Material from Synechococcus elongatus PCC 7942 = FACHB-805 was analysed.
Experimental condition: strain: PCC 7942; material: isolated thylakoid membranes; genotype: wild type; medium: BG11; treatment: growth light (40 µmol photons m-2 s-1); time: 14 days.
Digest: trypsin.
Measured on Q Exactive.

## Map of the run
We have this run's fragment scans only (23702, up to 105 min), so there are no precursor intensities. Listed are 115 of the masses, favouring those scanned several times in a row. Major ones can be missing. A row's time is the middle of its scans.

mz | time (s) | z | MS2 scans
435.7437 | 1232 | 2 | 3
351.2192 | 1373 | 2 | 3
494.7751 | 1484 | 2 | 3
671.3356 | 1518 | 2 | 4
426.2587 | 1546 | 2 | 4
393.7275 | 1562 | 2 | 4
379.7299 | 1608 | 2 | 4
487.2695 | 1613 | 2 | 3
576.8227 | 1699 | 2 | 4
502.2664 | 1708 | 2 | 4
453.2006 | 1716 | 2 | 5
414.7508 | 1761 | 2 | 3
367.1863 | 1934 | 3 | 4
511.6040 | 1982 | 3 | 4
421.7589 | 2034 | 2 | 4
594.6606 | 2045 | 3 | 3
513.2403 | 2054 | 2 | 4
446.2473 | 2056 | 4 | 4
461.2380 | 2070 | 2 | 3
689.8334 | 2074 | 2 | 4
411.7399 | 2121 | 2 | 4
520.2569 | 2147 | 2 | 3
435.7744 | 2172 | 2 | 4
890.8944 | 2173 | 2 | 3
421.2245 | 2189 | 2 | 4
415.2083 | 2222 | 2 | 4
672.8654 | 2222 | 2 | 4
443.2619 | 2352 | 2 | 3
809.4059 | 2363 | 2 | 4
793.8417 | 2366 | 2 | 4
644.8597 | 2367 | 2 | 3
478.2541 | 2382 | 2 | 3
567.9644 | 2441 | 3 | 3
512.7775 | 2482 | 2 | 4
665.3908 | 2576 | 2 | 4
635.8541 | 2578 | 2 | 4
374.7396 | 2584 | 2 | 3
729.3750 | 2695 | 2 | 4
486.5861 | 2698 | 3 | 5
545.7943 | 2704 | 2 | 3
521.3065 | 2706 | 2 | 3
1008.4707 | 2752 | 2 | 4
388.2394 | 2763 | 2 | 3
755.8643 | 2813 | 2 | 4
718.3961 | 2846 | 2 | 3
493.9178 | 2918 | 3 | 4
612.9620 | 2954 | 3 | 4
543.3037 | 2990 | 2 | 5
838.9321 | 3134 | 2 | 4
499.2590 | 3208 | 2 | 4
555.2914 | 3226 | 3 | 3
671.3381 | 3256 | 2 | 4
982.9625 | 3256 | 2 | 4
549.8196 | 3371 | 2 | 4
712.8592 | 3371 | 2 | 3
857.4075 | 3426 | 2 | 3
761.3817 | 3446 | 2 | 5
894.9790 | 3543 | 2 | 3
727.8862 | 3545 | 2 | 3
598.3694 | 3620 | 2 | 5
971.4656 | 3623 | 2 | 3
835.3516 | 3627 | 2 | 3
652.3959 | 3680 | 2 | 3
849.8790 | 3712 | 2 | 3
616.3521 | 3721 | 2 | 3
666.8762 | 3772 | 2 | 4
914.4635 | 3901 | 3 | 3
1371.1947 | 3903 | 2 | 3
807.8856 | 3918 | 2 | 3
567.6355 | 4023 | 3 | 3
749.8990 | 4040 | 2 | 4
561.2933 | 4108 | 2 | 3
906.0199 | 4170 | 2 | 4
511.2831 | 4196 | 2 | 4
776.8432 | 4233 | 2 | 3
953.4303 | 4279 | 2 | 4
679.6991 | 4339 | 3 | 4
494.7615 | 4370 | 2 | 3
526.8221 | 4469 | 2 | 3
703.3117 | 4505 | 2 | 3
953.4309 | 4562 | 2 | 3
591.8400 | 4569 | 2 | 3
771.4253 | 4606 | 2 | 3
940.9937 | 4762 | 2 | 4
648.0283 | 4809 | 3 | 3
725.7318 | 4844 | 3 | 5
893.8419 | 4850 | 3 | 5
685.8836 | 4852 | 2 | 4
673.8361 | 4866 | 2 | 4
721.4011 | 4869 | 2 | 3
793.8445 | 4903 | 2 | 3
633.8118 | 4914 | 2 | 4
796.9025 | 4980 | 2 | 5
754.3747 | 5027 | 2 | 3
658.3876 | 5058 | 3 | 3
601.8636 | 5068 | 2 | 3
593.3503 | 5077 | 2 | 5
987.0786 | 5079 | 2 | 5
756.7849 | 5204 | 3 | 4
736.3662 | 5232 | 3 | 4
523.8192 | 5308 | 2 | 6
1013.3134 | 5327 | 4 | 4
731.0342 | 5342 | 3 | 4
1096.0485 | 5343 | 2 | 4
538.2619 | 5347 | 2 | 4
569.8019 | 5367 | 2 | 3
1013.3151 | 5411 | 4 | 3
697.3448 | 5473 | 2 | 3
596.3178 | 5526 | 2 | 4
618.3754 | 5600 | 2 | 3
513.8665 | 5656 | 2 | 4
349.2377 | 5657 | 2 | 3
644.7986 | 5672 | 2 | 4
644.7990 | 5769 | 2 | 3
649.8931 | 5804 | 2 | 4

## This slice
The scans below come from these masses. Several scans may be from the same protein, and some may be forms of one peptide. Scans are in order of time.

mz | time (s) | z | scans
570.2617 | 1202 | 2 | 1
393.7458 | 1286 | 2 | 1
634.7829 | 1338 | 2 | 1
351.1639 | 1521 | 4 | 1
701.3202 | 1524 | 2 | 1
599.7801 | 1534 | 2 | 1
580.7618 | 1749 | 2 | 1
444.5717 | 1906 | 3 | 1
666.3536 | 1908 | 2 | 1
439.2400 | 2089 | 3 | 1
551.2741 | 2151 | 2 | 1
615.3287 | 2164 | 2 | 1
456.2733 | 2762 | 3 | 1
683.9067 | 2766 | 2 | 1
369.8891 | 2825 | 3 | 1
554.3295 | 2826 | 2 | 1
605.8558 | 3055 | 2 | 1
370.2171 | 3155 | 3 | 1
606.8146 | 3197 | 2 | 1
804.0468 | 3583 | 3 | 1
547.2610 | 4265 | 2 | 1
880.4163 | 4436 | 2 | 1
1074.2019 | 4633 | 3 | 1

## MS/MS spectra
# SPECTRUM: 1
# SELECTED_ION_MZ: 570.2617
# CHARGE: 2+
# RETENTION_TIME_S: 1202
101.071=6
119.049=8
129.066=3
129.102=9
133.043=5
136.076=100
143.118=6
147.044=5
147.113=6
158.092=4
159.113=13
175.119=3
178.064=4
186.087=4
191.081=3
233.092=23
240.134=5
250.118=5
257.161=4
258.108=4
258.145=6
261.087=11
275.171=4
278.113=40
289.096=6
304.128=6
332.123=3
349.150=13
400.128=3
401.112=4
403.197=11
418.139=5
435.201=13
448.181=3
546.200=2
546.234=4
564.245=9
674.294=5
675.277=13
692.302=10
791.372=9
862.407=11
Peaks accounted for: y1 +K 147.113 | y2 +Q 275.171 | y3 +C[+57.0215] 435.201 | y4 +E 564.245 | y5 +Q 692.302 | y6 +V 791.372 | y7 +A 862.407 | b2 +YN 278.113 | b3 +A 349.150 | y1-H2O 129.102 | y2-H2O 257.161 | y2-NH3 258.145 | y4-H2O 546.234 | y5-H2O 674.294 | y5-NH3 675.277 | b2-NH3 261.087 | b3-NH3 332.123 | a2 250.118 | internal-NA-CO 158.092 | internal-NA 186.087 | internal-QE 258.108 | internal-C[+57.0215]Q 289.096 | internal-QEC[+57.0215]-H2O 400.128 | internal-QEC[+57.0215] 418.139 | internal-QEC[+57.0215]Q 546.200 | Imm-Q 101.071 | Imm-C(cam) 133.043 | Imm-Y 136.076
Candidate: YNAVQEC[+57.0215]QK
Reliability: 99%

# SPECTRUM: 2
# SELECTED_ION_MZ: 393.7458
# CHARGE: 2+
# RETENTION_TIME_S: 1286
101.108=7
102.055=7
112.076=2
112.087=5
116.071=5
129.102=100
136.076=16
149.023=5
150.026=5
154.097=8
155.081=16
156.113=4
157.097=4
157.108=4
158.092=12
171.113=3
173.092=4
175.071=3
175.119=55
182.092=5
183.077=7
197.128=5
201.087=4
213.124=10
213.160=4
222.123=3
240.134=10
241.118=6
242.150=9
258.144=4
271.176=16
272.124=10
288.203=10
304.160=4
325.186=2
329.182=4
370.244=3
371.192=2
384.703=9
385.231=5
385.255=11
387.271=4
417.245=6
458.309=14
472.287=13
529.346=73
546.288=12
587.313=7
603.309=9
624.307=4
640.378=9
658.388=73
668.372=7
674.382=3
Peaks accounted for: y1 +R 175.119 | y2 +L 288.203 | y3 +V 387.271 | y4 +A 458.309 | y5 +A 529.346 | y6 +E 658.388 | b2 +KE 258.144 | b3 +A 329.182 | y1-H2O 157.108 | y1-NH3 158.092 | y2-NH3 271.176 | y3-NH3 370.244 | y6-H2O 640.378 | b2-H2O 240.134 | b2-NH3 241.118 | a1 101.108 | precursor-NH3 2+ 385.231 | internal-AV 171.113 | internal-EA-CO 173.092 | internal-EA-H2O 183.077 | internal-EA 201.087 | internal-VL 213.160 | internal-AAV 242.150 | internal-EAA 272.124 | internal-EAAV 371.192 | Imm-E 102.055 | Imm-R-NH3 112.087
Candidate: KEAAVLR
Reliability: 99%

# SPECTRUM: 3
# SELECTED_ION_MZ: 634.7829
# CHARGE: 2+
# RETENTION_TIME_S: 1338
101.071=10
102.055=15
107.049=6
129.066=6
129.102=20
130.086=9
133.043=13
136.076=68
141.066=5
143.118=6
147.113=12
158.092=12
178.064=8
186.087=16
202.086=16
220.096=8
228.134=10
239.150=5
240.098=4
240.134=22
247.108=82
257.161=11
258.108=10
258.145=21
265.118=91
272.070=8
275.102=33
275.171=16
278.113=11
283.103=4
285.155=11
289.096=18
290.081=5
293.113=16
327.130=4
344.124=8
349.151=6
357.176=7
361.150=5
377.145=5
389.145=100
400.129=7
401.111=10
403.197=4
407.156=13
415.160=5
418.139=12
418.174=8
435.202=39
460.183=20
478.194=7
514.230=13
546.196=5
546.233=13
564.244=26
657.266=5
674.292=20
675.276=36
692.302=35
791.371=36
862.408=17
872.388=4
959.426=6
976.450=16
Relative to scan 1, this peptide measures about 129.04 Da heavier. Recurring here: scan 1's y1, y2, y3, y4, y5, y6 and y7. Moved by the same mass: that scan's b2 to 407.156 (b3 here), b3 to 478.194 (b4 here).
Peaks accounted for: y1 +K 147.113 | y2 +Q 275.171 | y3 +C[+57.0215] 435.202 | y4 +E 564.244 | y5 +Q 692.302 | y6 +V 791.371 | y7 +A 862.408 | y8 +N 976.450 | b2 +EY 293.113 | b3 +N 407.156 | b4 +A 478.194 | y1-H2O 129.102 | y1-NH3 130.086 | y2-H2O 257.161 | y2-NH3 258.145 | y3-NH3 418.174 | y4-H2O 546.233 | y5-H2O 674.292 | y5-NH3 675.276 | y8-NH3 959.426 | b2-H2O 275.102 | b3-H2O 389.145 | b4-H2O 460.183 | a1 102.055 | a2 265.118 | internal-NA-CO 158.092 | internal-NA 186.087 | internal-VQ 228.134 | internal-QE-H2O 240.098 | internal-QE 258.108 | internal-EC[+57.0215]-H2O 272.070 | internal-YN 278.113 | internal-NAV 285.155 | internal-C[+57.0215]Q 289.096 | internal-EC[+57.0215] 290.081 | internal-YNA 349.151 | internal-VQE 357.176 | internal-QEC[+57.0215]-H2O 400.129 | internal-QEC[+57.0215] 418.139 | internal-QEC[+57.0215]Q 546.196 | Imm-Q 101.071 | Imm-C(cam) 133.043 | Imm-Y 136.076
Candidate: EYNAVQEC[+57.0215]QK
Reliability: 99%

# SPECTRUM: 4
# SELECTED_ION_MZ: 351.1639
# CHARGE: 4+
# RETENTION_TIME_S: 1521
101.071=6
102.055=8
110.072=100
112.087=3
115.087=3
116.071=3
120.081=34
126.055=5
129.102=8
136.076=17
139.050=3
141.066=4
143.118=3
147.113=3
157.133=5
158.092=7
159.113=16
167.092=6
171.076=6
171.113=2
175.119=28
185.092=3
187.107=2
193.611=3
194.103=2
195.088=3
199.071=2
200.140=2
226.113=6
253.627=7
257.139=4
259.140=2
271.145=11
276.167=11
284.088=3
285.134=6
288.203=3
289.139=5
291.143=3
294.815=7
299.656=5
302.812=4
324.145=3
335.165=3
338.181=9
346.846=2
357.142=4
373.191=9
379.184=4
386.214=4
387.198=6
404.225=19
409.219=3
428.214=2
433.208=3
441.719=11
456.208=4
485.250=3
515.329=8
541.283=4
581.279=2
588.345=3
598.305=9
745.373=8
Peaks accounted for: y1 +R 175.119 | y2 +T 276.167 | y3 +Q 404.225 | y4 +H 541.283 | y4 2+ 271.145 | y5 +G 598.305 | y5 2+ 299.656 | y6 +F 745.373 | y6 2+ 373.191 | y7 2+ +H 441.719 | y7 3+ 294.815 | y9 3+ +GV 346.846 | y1-NH3 158.092 | y2-NH3 259.140 | y3-H2O 386.214 | y3-NH3 387.198 | y3-H2O 2+ 193.611 | y3-NH3 2+ 194.103 | y5-NH3 581.279 | y5-NH3 2+ 291.143 | y7-NH3 2+ 433.208 | b4-CH4SO 357.142 | b5-CH4SO 456.208 | precursor-CH4SO 4+ 335.165 | internal-GH-CO 167.092 | internal-GH 195.088 | internal-HF-CO 257.139 | internal-HF 285.134 | Imm-Q 101.071 | Imm-E 102.055 | Imm-H 110.072 | Imm-R-NH3 112.087 | Imm-F 120.081
Candidate: M[+15.9949]ESGVHFGHQTR
Reliability: 99%

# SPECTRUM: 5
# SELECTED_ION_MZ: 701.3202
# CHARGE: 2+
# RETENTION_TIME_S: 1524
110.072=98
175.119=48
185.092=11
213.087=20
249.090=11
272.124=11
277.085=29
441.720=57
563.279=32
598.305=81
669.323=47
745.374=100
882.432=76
Same neutral mass as scan 4, at another charge and at about the same time. Recurring here: scan 4's y1, y5, y6 and y7 2+.
Peaks accounted for: y1 +R 175.119 | y5 598.305 | y6 +F 745.374 | y7 +H 882.432 | y7 2+ 441.720 | y10 2+ +SGV 563.279 | b2 +M[+15.9949]E 277.085 | b2-CH4SO 213.087 | a2 249.090 | precursor-CH4SO 2+ 669.323 | Imm-H 110.072
Candidate: M[+15.9949]ESGVHFGHQTR
Reliability: 90%

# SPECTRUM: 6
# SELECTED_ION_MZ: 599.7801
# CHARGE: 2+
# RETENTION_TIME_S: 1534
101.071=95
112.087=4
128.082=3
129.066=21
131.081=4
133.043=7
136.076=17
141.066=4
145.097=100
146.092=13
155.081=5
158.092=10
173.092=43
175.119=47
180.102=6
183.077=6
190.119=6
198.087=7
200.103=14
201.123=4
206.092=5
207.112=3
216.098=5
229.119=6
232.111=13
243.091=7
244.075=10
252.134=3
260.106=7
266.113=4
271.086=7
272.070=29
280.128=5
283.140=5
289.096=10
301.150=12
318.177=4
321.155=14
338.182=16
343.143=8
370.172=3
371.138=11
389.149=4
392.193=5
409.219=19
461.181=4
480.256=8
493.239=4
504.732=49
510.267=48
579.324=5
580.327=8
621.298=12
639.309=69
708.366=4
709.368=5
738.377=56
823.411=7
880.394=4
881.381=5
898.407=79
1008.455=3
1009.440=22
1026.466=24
Peaks accounted for: y1 +R 175.119 | y2 +Y 338.182 | y3 +A 409.219 | y4 +T 510.267 | y5 +E 639.309 | y6 +V 738.377 | y7 +C[+57.0215] 898.407 | y8 +Q 1026.466 | b2 +TA 173.092 | b3 +Q 301.150 | b4 +C[+57.0215] 461.181 | y1-NH3 158.092 | y2-NH3 321.155 | y3-NH3 392.193 | y4-NH3 493.239 | y5-H2O 621.298 | y7-H2O 880.394 | y7-NH3 881.381 | y8-H2O 1008.455 | y8-NH3 1009.440 | y8-H2O 2+ 504.732 | b2-H2O 155.081 | b3-H2O 283.140 | a2 145.097 | internal-AQ 200.103 | internal-VE-CO 201.123 | internal-VE 229.119 | internal-C[+57.0215]V-CO 232.111 | internal-C[+57.0215]V 260.106 | internal-QC[+57.0215] 289.096 | internal-C[+57.0215]VE-H2O 371.138 | internal-C[+57.0215]VE 389.149 | Imm-Q 101.071 | Imm-R-NH3 112.087 | Imm-C(cam) 133.043 | Imm-Y 136.076
Candidate: TAQC[+57.0215]VETAYR
Reliability: 99%

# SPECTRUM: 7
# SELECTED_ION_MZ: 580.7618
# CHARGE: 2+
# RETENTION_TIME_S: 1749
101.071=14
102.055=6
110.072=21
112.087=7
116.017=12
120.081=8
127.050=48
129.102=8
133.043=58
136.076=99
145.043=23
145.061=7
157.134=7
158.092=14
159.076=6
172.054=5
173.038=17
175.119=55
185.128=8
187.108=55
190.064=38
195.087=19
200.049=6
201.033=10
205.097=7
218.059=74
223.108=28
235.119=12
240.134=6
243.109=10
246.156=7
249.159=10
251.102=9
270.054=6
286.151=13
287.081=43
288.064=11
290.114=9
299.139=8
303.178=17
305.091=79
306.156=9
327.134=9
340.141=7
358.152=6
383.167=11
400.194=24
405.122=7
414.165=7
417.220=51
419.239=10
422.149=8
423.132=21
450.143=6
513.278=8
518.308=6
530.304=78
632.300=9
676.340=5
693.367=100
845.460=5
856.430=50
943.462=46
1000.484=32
Peaks accounted for: y1 +R 175.119 | y2 +Q 303.178 | y3 +N 417.220 | y4 +I 530.304 | y5 +Y 693.367 | y6 +Y 856.430 | y7 +S 943.462 | y8 +G 1000.484 | b2 +C[+57.0215]G 218.059 | b3 +S 305.091 | y1-NH3 158.092 | y2-NH3 286.151 | y3-NH3 400.194 | y4-NH3 513.278 | y5-NH3 676.340 | b2-H2O 200.049 | b3-H2O 287.081 | b4-H2O 450.143 | a1 133.043 | a2 190.064 | internal-GS-H2O 127.050 | internal-GS 145.061 | internal-SY-CO 223.108 | internal-NQ 243.109 | internal-SY 251.102 | internal-YY-CO 299.139 | internal-YY 327.134 | internal-SYY 414.165 | Imm-Q 101.071 | Imm-R-NH3 112.087 | Imm-Y 136.076
Candidate: C[+57.0215]GSYYINQR
Reliability: 99%

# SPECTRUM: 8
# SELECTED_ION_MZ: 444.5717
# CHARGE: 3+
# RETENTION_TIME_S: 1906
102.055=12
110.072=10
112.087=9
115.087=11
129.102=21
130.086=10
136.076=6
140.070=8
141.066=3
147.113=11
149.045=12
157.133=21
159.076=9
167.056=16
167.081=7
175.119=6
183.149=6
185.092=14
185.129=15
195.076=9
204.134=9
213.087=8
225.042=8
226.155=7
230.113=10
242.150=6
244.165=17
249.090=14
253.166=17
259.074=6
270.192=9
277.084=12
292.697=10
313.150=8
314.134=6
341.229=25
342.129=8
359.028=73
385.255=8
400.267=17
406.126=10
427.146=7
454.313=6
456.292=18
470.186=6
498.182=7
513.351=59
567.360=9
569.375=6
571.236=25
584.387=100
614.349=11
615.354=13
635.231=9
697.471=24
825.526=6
Peaks accounted for: y1 +K 147.113 | y2 +P 244.165 | y3 +R 400.267 | y4 +L 513.351 | y5 +A 584.387 | y5 2+ 292.697 | y6 +L 697.471 | y8 +GA 825.526 | b2 +M[+15.9949]E 277.084 | b3 +E 406.126 | b6 +TGA 635.231 | y1-H2O 129.102 | y1-NH3 130.086 | y2-H2O 226.155 | y5-NH3 567.360 | b2-CH4SO 213.087 | b2-H2O 259.074 | b3-CH4SO 342.129 | b6-CH4SO 571.236 | a2 249.090 | internal-TGA 230.113 | internal-GAL 242.150 | internal-ALR 341.229 | internal-LALR 454.313 | Imm-E 102.055 | Imm-R-NH3 112.087
Candidate: M[+15.9949]EETGALALRPK
Reliability: 99%

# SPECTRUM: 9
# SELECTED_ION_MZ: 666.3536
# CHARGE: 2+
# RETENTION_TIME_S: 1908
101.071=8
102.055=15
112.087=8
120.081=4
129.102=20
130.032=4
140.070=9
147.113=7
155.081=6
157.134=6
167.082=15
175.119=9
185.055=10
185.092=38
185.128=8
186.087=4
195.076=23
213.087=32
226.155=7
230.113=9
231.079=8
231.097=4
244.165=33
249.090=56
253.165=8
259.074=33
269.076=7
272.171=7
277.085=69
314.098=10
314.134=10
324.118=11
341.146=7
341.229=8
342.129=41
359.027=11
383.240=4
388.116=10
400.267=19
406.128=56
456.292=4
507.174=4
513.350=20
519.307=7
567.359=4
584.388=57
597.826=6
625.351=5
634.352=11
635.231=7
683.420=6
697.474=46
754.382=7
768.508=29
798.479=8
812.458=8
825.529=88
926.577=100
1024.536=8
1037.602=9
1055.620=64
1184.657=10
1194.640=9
The same neutral mass as scan 8, in a different charge state and at about the same time. The peaks in common include scan 8's b6, y1, y2, y3, y4, y5, y6 and y8.
Peaks accounted for: y1 +K 147.113 | y2 +P 244.165 | y3 +R 400.267 | y4 +L 513.350 | y5 +A 584.388 | y6 +L 697.474 | y7 +A 768.508 | y8 +G 825.529 | y9 +T 926.577 | y10 +E 1055.620 | y11 +E 1184.657 | b2 +M[+15.9949]E 277.085 | b3 +E 406.128 | b4 +T 507.174 | b6 +GA 635.231 | y1-H2O 129.102 | y2-H2O 226.155 | y3-NH3 383.240 | y5-NH3 567.359 | y10-H2O 1037.602 | y10-H2O 2+ 519.307 | b2-CH4SO 213.087 | b2-H2O 259.074 | b3-CH4SO 342.129 | b3-H2O 388.116 | b10-CH4SO 1024.536 | a2 249.090 | precursor-CH4SO 2+ 634.352 | internal-AL-CO 157.134 | internal-AL 185.128 | internal-TGA 230.113 | internal-ET 231.097 | internal-ALR 341.229 | Imm-E 102.055 | Imm-R-NH3 112.087
Candidate: M[+15.9949]EETGALALRPK
Reliability: 99%

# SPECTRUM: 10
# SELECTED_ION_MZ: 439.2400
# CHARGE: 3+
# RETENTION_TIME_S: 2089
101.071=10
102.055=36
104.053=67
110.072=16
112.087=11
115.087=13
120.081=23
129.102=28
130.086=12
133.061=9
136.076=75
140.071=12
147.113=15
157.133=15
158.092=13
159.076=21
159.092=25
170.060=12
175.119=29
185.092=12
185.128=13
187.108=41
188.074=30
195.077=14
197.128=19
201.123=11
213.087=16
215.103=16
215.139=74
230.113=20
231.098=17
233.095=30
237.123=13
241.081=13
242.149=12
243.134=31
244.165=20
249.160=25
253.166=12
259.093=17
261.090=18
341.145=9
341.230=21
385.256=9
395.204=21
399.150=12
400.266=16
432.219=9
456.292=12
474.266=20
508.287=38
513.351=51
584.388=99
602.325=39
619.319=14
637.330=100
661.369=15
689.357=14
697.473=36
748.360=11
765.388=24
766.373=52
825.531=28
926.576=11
Against scan 9, this peptide measures about 15.99 Da lighter. The peaks in common include scan 9's y1, y2, y3, y4, y5, y6, y8 and y9. Shifted by that mass: scan 9's b2 to 261.090.
Peaks accounted for: y1 +K 147.113 | y2 +P 244.165 | y3 +R 400.266 | y4 +L 513.351 | y5 +A 584.388 | y6 +L 697.473 | y8 +GA 825.531 | y9 +T 926.576 | b2 +ME 261.090 | y1-H2O 129.102 | y1-NH3 130.086 | a2 233.095 | internal-TGA 230.113 | internal-GAL 242.149 | internal-ALR 341.230 | Imm-E 102.055 | Imm-M 104.053 | Imm-R-NH3 112.087
Candidate: MEETGALALRPK
Reliability: 99%

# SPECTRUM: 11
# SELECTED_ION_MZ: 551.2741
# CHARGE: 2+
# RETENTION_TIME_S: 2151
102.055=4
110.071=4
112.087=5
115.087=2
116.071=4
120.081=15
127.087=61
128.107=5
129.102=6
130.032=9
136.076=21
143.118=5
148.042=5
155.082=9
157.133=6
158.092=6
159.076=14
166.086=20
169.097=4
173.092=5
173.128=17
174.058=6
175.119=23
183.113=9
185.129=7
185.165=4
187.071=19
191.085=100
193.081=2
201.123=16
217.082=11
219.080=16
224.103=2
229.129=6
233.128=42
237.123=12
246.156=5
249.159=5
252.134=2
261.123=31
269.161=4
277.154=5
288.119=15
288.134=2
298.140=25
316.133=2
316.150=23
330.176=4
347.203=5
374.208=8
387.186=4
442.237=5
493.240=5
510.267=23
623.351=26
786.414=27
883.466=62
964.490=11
Peaks accounted for: y1 +R 175.119 | y2 +A 246.156 | y3 +T 347.203 | y4 +Y 510.267 | y5 +I 623.351 | y6 +Y 786.414 | y7 +P 883.466 | y7 2+ 442.237 | b2 +M[+15.9949]A 219.080 | b3 +P 316.133 | y1-NH3 158.092 | y2-NH3 229.129 | y3-NH3 330.176 | y4-NH3 493.240 | b2-CH4SO 155.082 | b3-CH4SO 252.134 | a2 191.085 | a3 288.134 | internal-AP 169.097 | internal-TA 173.092 | internal-PY-CO 233.128 | internal-YI-CO 249.159 | internal-PY 261.123 | internal-YI 277.154 | internal-PYI 374.208 | Imm-R-NH3 112.087 | Imm-Y 136.076
Candidate: M[+15.9949]APYIYTAR
Reliability: 99%

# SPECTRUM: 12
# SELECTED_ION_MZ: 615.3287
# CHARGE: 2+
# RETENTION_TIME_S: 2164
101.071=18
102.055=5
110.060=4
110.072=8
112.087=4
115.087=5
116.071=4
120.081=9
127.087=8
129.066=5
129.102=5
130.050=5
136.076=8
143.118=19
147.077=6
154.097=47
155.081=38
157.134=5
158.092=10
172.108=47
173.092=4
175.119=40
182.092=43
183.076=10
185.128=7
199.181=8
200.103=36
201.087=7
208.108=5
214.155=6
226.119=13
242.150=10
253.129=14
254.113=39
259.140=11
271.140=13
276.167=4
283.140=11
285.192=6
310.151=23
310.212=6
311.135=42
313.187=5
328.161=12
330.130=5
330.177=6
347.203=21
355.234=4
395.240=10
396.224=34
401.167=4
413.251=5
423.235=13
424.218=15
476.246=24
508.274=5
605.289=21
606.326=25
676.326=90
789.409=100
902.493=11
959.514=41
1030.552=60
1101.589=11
Peaks accounted for: y1 +R 175.119 | y2 +T 276.167 | y3 +A 347.203 | y4 +E 476.246 | y5 +E 605.289 | y6 +A 676.326 | y7 +I 789.409 | y8 +I 902.493 | y9 +G 959.514 | y10 +A 1030.552 | y11 +A 1101.589 | b2 +QA 200.103 | b3 +A 271.140 | b4 +G 328.161 | y1-NH3 158.092 | y2-NH3 259.140 | y3-NH3 330.177 | b2-H2O 182.092 | b2-NH3 183.076 | b3-H2O 253.129 | b3-NH3 254.113 | b4-H2O 310.151 | b4-NH3 311.135 | b5-H2O 423.235 | b5-NH3 424.218 | a1 101.071 | a2 172.108 | precursor-H2O 2+ 606.326 | internal-AG 129.066 | internal-AT-H2O 155.081 | internal-IA-CO 157.134 | internal-AT 173.092 | internal-IA 185.128 | internal-AE 201.087 | internal-AGI 242.150 | internal-AAGI 313.187 | internal-AEE 330.130 | internal-AGII 355.234 | internal-AEEA 401.167 | Imm-E 102.055 | Imm-R-NH3 112.087
Candidate: QAAGIIAEEATR
Reliability: 99%

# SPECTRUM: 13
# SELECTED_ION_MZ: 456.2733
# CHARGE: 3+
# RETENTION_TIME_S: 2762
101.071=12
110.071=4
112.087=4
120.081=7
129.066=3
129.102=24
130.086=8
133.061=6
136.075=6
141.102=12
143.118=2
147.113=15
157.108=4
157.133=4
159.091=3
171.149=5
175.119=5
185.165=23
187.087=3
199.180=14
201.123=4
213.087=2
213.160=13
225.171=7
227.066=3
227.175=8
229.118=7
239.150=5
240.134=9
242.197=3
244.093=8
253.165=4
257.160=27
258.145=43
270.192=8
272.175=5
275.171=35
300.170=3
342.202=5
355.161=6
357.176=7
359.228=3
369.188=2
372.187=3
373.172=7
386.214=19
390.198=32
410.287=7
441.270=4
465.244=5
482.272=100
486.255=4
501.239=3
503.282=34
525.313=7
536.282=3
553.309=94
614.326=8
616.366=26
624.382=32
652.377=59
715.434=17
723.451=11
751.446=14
Peaks accounted for: y1 +K 147.113 | y2 +Q 275.171 | y3 +D 390.198 | y4 +I 503.282 | y5 +I 616.366 | y6 +V 715.434 | b2 +RL 270.192 | b4 +PD 482.272 | b5 +A 553.309 | b6 +V 652.377 | b7 +V 751.446 | y1-H2O 129.102 | y1-NH3 130.086 | y2-H2O 257.160 | y2-NH3 258.145 | y3-H2O 372.187 | y3-NH3 373.172 | y3-NH3 2+ 187.087 | y4-NH3 486.255 | y5-NH3 2+ 300.170 | b2-NH3 253.165 | b3-H2O 2+ 175.119 | b4-NH3 465.244 | b5-NH3 536.282 | a2 242.197 | a5 525.313 | a6 624.382 | a7 723.451 | internal-VI-CO 185.165 | internal-II-CO 199.180 | internal-ID-CO 201.123 | internal-PD 213.087 | internal-VI 213.160 | internal-II 227.175 | internal-ID 229.118 | internal-DQ 244.093 | internal-IID 342.202 | internal-IDQ 357.176 | internal-VIID 441.270 | Imm-Q 101.071 | Imm-R-NH3 112.087
Candidate: RLPDAVVIIDQK
Reliability: 99%

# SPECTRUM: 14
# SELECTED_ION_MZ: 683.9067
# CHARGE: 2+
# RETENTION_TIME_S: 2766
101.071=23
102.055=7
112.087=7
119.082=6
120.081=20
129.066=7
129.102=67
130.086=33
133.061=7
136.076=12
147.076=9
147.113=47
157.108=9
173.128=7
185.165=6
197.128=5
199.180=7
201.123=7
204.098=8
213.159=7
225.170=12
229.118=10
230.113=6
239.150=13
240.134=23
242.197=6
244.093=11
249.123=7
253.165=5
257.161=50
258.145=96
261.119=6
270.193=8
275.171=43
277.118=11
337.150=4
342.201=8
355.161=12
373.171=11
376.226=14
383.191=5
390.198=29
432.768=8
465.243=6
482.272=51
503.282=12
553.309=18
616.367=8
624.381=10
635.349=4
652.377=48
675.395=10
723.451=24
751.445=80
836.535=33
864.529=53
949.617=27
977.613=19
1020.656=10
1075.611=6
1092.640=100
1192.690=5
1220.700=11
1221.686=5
The same neutral mass as scan 13, at another charge and at about the same time. The peaks in common include scan 13's b5, b6, b7, y1, y2, y3, y4 and y5.
Peaks accounted for: y1 +K 147.113 | y2 +Q 275.171 | y3 +D 390.198 | y4 +I 503.282 | y5 +I 616.367 | b2 +RL 270.193 | b4 +PD 482.272 | b5 +A 553.309 | b6 +V 652.377 | b7 +V 751.445 | b7 2+ 376.226 | b8 +I 864.529 | b8 2+ 432.768 | b9 +I 977.613 | b10 +D 1092.640 | b11 +Q 1220.700 | y1-H2O 129.102 | y1-NH3 130.086 | y2-H2O 257.161 | y2-NH3 258.145 | y3-NH3 373.171 | y11-H2O 1192.690 | b2-NH3 253.165 | b4-NH3 465.243 | b6-NH3 635.349 | b10-NH3 1075.611 | a2 242.197 | a6 624.381 | a7 723.451 | a8 836.535 | a9 949.617 | precursor-NH3 2+ 675.395 | internal-VI-CO 185.165 | internal-ID-CO 201.123 | internal-VI 213.159 | internal-ID 229.118 | internal-DQ 244.093 | internal-IID 342.201 | internal-PDAV 383.191 | Imm-Q 101.071 | Imm-R-NH3 112.087
Candidate: RLPDAVVIIDQK
Reliability: 99%

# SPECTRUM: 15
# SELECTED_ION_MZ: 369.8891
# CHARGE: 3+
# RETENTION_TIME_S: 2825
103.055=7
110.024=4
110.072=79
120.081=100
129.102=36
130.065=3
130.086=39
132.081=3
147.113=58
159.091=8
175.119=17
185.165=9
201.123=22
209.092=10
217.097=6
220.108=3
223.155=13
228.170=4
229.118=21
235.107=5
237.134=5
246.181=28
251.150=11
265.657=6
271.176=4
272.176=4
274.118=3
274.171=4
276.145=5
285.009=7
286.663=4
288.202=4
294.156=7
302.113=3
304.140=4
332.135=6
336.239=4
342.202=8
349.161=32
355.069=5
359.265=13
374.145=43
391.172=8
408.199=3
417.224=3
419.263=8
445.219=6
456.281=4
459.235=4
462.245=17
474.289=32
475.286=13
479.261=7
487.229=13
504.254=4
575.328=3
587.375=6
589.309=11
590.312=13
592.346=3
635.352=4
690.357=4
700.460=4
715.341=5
Peaks accounted for: y1 +K 147.113 | y2 +V 246.181 | y3 +L 359.265 | y4 +D 474.289 | y5 +I 587.375 | y6 +I 700.460 | y7 2+ +H 419.263 | b4 408.199 | y1-H2O 129.102 | y1-NH3 130.086 | y2-H2O 228.170 | y4-H2O 456.281 | b4-NH3 391.172 | b5-NH3 504.254 | internal-GVH 294.156 | internal-IID 342.202 | internal-HIID 479.261 | Imm-H 110.072
Candidate: NGVHIIDLVK
Reliability: 99%

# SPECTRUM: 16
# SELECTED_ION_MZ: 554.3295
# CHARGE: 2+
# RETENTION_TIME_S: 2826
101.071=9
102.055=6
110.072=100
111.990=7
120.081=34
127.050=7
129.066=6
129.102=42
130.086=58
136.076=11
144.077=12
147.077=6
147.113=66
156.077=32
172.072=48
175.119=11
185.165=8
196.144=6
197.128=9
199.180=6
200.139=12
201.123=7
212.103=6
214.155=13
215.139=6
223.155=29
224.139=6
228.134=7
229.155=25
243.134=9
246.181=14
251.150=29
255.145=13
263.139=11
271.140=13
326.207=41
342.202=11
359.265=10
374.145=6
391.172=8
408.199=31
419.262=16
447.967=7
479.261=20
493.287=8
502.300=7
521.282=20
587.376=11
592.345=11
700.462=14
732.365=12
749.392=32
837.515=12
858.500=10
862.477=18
Same neutral mass as scan 15, in a different charge state and at about the same time. Shared peaks include scan 15's b4, y1, y2, y3, y5, y6 and y7 2+.
Peaks accounted for: y1 +K 147.113 | y2 +V 246.181 | y3 +L 359.265 | y5 +ID 587.376 | y6 +I 700.462 | y7 +H 837.515 | y7 2+ 419.262 | b2 +NG 172.072 | b3 +V 271.140 | b4 +H 408.199 | b5 +I 521.282 | b7 +ID 749.392 | b8 +L 862.477 | y1-H2O 129.102 | y1-NH3 130.086 | y2-NH3 229.155 | b4-NH3 391.172 | b7-NH3 732.365 | a2 144.077 | a5 493.287 | internal-HI-CO 223.155 | internal-HI 251.150 | internal-IID 342.202 | internal-HIID 479.261 | Imm-H 110.072
Candidate: NGVHIIDLVK
Reliability: 99%

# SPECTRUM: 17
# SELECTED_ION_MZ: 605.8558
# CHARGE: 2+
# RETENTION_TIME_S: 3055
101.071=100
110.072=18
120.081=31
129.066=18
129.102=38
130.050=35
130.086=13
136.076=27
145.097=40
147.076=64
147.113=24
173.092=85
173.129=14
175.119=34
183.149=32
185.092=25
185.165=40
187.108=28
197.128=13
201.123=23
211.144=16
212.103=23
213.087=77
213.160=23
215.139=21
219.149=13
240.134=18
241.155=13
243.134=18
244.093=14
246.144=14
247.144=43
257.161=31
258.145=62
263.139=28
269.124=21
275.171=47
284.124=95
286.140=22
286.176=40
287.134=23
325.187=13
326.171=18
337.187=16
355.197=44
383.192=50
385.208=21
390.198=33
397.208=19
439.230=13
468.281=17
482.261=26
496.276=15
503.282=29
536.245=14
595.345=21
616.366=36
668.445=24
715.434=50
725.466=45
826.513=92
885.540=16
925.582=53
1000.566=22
Compared with scan 13, the neutral mass is about 156.10 Da lighter. Recurring here: that scan's y1, y2, y3, y4, y5 and y6. Shifted by that mass: that scan's b4 to 326.171 (b3 here), b5 to 397.208 (b4 here), b6 to 496.276 (b5 here), b7 to 595.345 (b6 here).
Peaks accounted for: y1 +K 147.113 | y2 +Q 275.171 | y3 +D 390.198 | y4 +I 503.282 | y5 +I 616.366 | y6 +V 715.434 | y8 +AV 885.540 | y9 +D 1000.566 | b2 +LP 211.144 | b3 +D 326.171 | b4 +A 397.208 | b5 +V 496.276 | b6 +V 595.345 | y1-H2O 129.102 | y1-NH3 130.086 | y2-H2O 257.161 | y2-NH3 258.145 | a2 183.149 | a5 468.281 | internal-PDA 284.124 | internal-DAV 286.140 | internal-PDAV 383.192 | internal-DAVV 385.208 | internal-PDAVV 482.261 | Imm-Q 101.071
Candidate: LPDAVVIIDQK
Reliability: 99%

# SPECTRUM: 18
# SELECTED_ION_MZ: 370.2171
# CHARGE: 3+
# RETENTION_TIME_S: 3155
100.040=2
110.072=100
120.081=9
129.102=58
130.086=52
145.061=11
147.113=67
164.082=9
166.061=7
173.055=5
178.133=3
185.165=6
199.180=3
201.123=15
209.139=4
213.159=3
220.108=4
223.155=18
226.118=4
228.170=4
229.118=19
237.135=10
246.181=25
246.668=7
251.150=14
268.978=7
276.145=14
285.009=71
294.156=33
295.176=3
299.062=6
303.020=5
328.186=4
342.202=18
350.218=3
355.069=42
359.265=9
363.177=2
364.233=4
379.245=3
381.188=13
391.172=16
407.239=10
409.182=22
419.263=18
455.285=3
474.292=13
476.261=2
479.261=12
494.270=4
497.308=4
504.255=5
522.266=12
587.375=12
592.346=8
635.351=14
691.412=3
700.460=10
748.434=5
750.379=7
Relative to scan 15, the neutral mass is about 0.98 Da heavier. Recurring here: that scan's y1, y2, y3, y4, y5, y6 and y7 2+. Shifted by that mass: that scan's b4 to 409.182.
Peaks accounted for: y1 +K 147.113 | y2 +V 246.181 | y3 +L 359.265 | y4 +D 474.292 | y5 +I 587.375 | y6 +I 700.460 | y7 2+ +H 419.263 | y9 2+ +GV 497.308 | b2 +N[+0.9840]G 173.055 | b4 +VH 409.182 | b5 +I 522.266 | b6 +I 635.351 | b7 +D 750.379 | y1-H2O 129.102 | y1-NH3 130.086 | y2-H2O 228.170 | b4-H2O 391.172 | b5-H2O 504.255 | a2 145.061 | a4 381.188 | a5 494.270 | internal-LV-CO 185.165 | internal-ID-CO 201.123 | internal-VH-CO 209.139 | internal-LV 213.159 | internal-HI-CO 223.155 | internal-ID 229.118 | internal-VH 237.135 | internal-HI 251.150 | internal-GVH 294.156 | internal-DLV 328.186 | internal-IID 342.202 | internal-VHI 350.218 | internal-HII 364.233 | internal-GVHI 407.239 | internal-IIDL 455.285 | internal-HIID 479.261 | Imm-H 110.072
Candidate: N[+0.9840]GVHIIDLVK
Reliability: 99%

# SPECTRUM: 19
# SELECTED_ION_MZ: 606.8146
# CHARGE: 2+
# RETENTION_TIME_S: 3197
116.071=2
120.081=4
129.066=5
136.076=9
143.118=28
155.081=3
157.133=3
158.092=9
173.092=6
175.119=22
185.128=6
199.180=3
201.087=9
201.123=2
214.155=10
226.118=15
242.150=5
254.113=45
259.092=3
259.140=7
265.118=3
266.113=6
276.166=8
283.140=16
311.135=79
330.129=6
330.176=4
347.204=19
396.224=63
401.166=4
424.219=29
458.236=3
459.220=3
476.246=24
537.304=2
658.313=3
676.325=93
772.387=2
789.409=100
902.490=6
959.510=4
Compared with scan 12, the neutral mass is about 17.03 Da lighter. The peaks in common include that scan's y1, y2, y3, y4, y6, y7, y8 and y9. Shifted by that mass: that scan's b3 to 254.113, b4 to 311.135.
Peaks accounted for: y1 +R 175.119 | y2 +T 276.166 | y3 +A 347.204 | y4 +E 476.246 | y6 +AE 676.325 | y7 +I 789.409 | y8 +I 902.490 | y9 +G 959.510 | b3 +[-17.0265]-QAA 254.113 | b4 +G 311.135 | b5 +I 424.219 | b6 +I 537.304 | y1-NH3 158.092 | y2-NH3 259.140 | y3-NH3 330.176 | y4-H2O 458.236 | y4-NH3 459.220 | y6-H2O 658.313 | y7-NH3 772.387 | a2 155.081 | a3 226.118 | a4 283.140 | a5 396.224 | internal-AG 129.066 | internal-IA-CO 157.133 | internal-AT 173.092 | internal-IA 185.128 | internal-AE 201.087 | internal-AGI 242.150 | internal-EE 259.092 | internal-AEE 330.129 | internal-AEEA 401.166
Candidate: [-17.0265]-QAAGIIAEEATR
Reliability: 99%

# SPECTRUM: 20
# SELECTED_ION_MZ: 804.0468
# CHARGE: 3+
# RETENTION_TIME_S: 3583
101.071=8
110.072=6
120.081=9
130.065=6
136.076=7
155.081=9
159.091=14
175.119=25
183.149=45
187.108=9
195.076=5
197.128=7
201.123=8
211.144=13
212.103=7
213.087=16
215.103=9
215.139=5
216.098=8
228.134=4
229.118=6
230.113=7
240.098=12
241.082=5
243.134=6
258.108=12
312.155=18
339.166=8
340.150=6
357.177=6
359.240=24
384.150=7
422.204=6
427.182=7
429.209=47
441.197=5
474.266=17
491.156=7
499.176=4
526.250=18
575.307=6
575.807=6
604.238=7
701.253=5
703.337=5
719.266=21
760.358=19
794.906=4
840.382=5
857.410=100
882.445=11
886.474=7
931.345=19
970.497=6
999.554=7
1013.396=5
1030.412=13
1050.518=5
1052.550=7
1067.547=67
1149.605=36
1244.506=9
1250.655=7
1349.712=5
Peaks accounted for: y1 +R 175.119 | y3 +AI 359.240 | y4 +D 474.266 | y6 +ND 703.337 | y7 +G 760.358 | y8 +P 857.410 | y8 2+ 429.209 | y9 +I 970.497 | y10 +P 1067.547 | b2 +LD 229.118 | b5 +TNC[+57.0215] 604.238 | b6 +D 719.266 | b8 +PD 931.345 | b9 +V 1030.412 | b11 +VD 1244.506 | y8-NH3 840.382 | y10-NH3 1050.518 | b3-H2O 312.155 | b4-NH3 427.182 | b6-H2O 701.253 | b9-NH3 1013.396 | a2 201.123 | internal-PG 155.081 | internal-PI-CO 183.149 | internal-DV-CO 187.108 | internal-VP 197.128 | internal-PI 211.144 | internal-DP 213.087 | internal-DV 215.103 | internal-TN 216.098 | internal-PGND 384.150 | internal-DTNC[+57.0215] 491.156 | internal-PGNDD 499.176 | internal-PDVVD 526.250
Candidate: LDTNC[+57.0215]DPDVVDVPIPGNDDAIR
Reliability: 99%

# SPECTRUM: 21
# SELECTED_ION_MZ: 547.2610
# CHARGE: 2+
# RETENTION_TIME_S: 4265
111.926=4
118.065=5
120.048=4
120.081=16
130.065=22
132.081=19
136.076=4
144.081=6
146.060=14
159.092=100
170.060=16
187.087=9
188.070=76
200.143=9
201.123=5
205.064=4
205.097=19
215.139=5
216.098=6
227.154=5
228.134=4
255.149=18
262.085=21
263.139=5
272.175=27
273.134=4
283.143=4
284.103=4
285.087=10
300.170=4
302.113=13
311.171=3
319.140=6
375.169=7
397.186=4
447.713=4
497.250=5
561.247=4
Peaks accounted for: y1 +W 205.097 | y2 +N 319.140 | b2 +WL 300.170 | b5 +GGM[+15.9949] 561.247 | y1-H2O 187.087 | y2-NH3 302.113 | b5-CH4SO 497.250 | a2 272.175 | internal-LGG 228.134 | internal-GGM[+15.9949] 262.085 | internal-LGGM[+15.9949] 375.169 | Imm-W 159.092
Candidate: WLGGM[+15.9949]LTNW
Reliability: 85%

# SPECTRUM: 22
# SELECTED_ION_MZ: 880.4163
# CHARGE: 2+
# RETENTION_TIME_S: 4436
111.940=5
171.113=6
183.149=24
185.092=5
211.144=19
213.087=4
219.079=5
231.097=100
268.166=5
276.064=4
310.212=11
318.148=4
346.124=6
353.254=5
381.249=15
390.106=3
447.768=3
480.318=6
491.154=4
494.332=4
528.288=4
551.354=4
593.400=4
Peaks accounted for: y2 +PD 231.097 | y3 +D 346.124 | b2 +LG 171.113 | b4 +IP 381.249 | b5 +I 494.332 | b6 +V 593.400 | y2-H2O 213.087 | a4 353.254 | internal-IP-CO 183.149 | internal-IP 211.144 | internal-AM[+15.9949] 219.079 | internal-GIP 268.166 | internal-C[+57.0215]D 276.064 | internal-PIV 310.212 | internal-VAM[+15.9949] 318.148 | internal-NC[+57.0215]D 390.106 | internal-DTNC[+57.0215] 491.154 | internal-PIVAM[+15.9949] 528.288
Candidate: LGIPIVAM[+15.9949]LDTNC[+57.0215]DPD
Reliability: 90%

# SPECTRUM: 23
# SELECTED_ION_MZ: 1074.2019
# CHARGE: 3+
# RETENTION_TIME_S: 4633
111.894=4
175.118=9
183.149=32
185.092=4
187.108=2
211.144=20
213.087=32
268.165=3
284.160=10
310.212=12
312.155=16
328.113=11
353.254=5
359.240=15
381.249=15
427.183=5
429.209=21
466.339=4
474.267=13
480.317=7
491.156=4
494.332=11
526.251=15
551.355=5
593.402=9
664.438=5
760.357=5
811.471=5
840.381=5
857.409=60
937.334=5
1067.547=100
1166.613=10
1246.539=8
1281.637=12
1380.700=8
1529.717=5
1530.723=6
Relative to scan 22, this peptide measures about 1460.77 Da heavier. Recurring here: that scan's b4, b5 and b6.
Peaks accounted for: y1 +R 175.118 | y3 +AI 359.240 | y4 +D 474.267 | y7 +GND 760.357 | y8 +P 857.409 | y8 2+ 429.209 | y10 +PI 1067.547 | y11 +V 1166.613 | y12 +D 1281.637 | y13 +V 1380.700 | b4 381.249 | b5 +I 494.332 | b6 +V 593.402 | b7 +A 664.438 | b8 +M[+15.9949] 811.471 | b14 1529.717 | y8-NH3 840.381 | a4 353.254 | a5 466.339 | internal-IP-CO 183.149 | internal-DP-CO 185.092 | internal-IP 211.144 | internal-DP 213.087 | internal-GIP 268.165 | internal-PIV 310.212 | internal-PDV 312.155 | internal-DPD 328.113 | internal-DPDV 427.183 | internal-DTNC[+57.0215] 491.156 | internal-PDVVD 526.251 | b14 isotope 1530.723
Candidate: LGIPIVAM[+15.9949]LDTNC[+57.0215]DPDVVDVPIPGNDDAIR
Reliability: 98%

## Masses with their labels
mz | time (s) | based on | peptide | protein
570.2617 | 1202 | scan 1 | YNAVQEC[+57.0215]QK | rpsB
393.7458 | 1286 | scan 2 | KEAAVLR | rpsB
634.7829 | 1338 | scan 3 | EYNAVQEC[+57.0215]QK | rpsB
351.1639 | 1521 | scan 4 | M[+15.9949]ESGVHFGHQTR | rpsB
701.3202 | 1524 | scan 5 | M[+15.9949]ESGVHFGHQTR | rpsB
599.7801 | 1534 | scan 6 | TAQC[+57.0215]VETAYR | rpsB
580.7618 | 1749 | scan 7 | C[+57.0215]GSYYINQR | rpsB
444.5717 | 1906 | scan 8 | M[+15.9949]EETGALALRPK | rpsB
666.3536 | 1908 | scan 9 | M[+15.9949]EETGALALRPK | rpsB
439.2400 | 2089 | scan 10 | MEETGALALRPK | rpsB
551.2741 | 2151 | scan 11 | M[+15.9949]APYIYTAR | rpsB
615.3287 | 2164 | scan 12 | QAAGIIAEEATR | rpsB
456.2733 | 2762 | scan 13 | RLPDAVVIIDQK | rpsB
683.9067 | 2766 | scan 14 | RLPDAVVIIDQK | rpsB
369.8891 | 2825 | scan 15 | NGVHIIDLVK | rpsB
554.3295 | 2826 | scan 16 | NGVHIIDLVK | rpsB
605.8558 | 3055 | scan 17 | LPDAVVIIDQK | rpsB
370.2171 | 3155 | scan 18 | N[+0.9840]GVHIIDLVK | rpsB
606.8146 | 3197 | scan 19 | [-17.0265]-QAAGIIAEEATR | rpsB
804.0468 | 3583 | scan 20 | LDTNC[+57.0215]DPDVVDVPIPGNDDAIR | rpsB
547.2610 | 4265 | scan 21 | WLGGM[+15.9949]LTNW | rpsB
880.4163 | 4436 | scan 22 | LGIPIVAM[+15.9949]LDTNC[+57.0215]DPD | rpsB
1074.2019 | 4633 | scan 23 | LGIPIVAM[+15.9949]LDTNC[+57.0215]DPDVVDVPIPGNDDAIR | rpsB

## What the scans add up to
- Scans 1, 2, 3, 4, 5, 6, 7, 8, 9, 10, 11, 12, 13, 14, 15, 16, 17, 18, 19, 20, 21, 22 and 23: 16 peptides of Small ribosomal subunit protein uS2 (rpsB, Q31K59). These scans cover residues 10-21, 27-55, 75-104, 120-138, 156-167 and 169-208 of its 251 residues.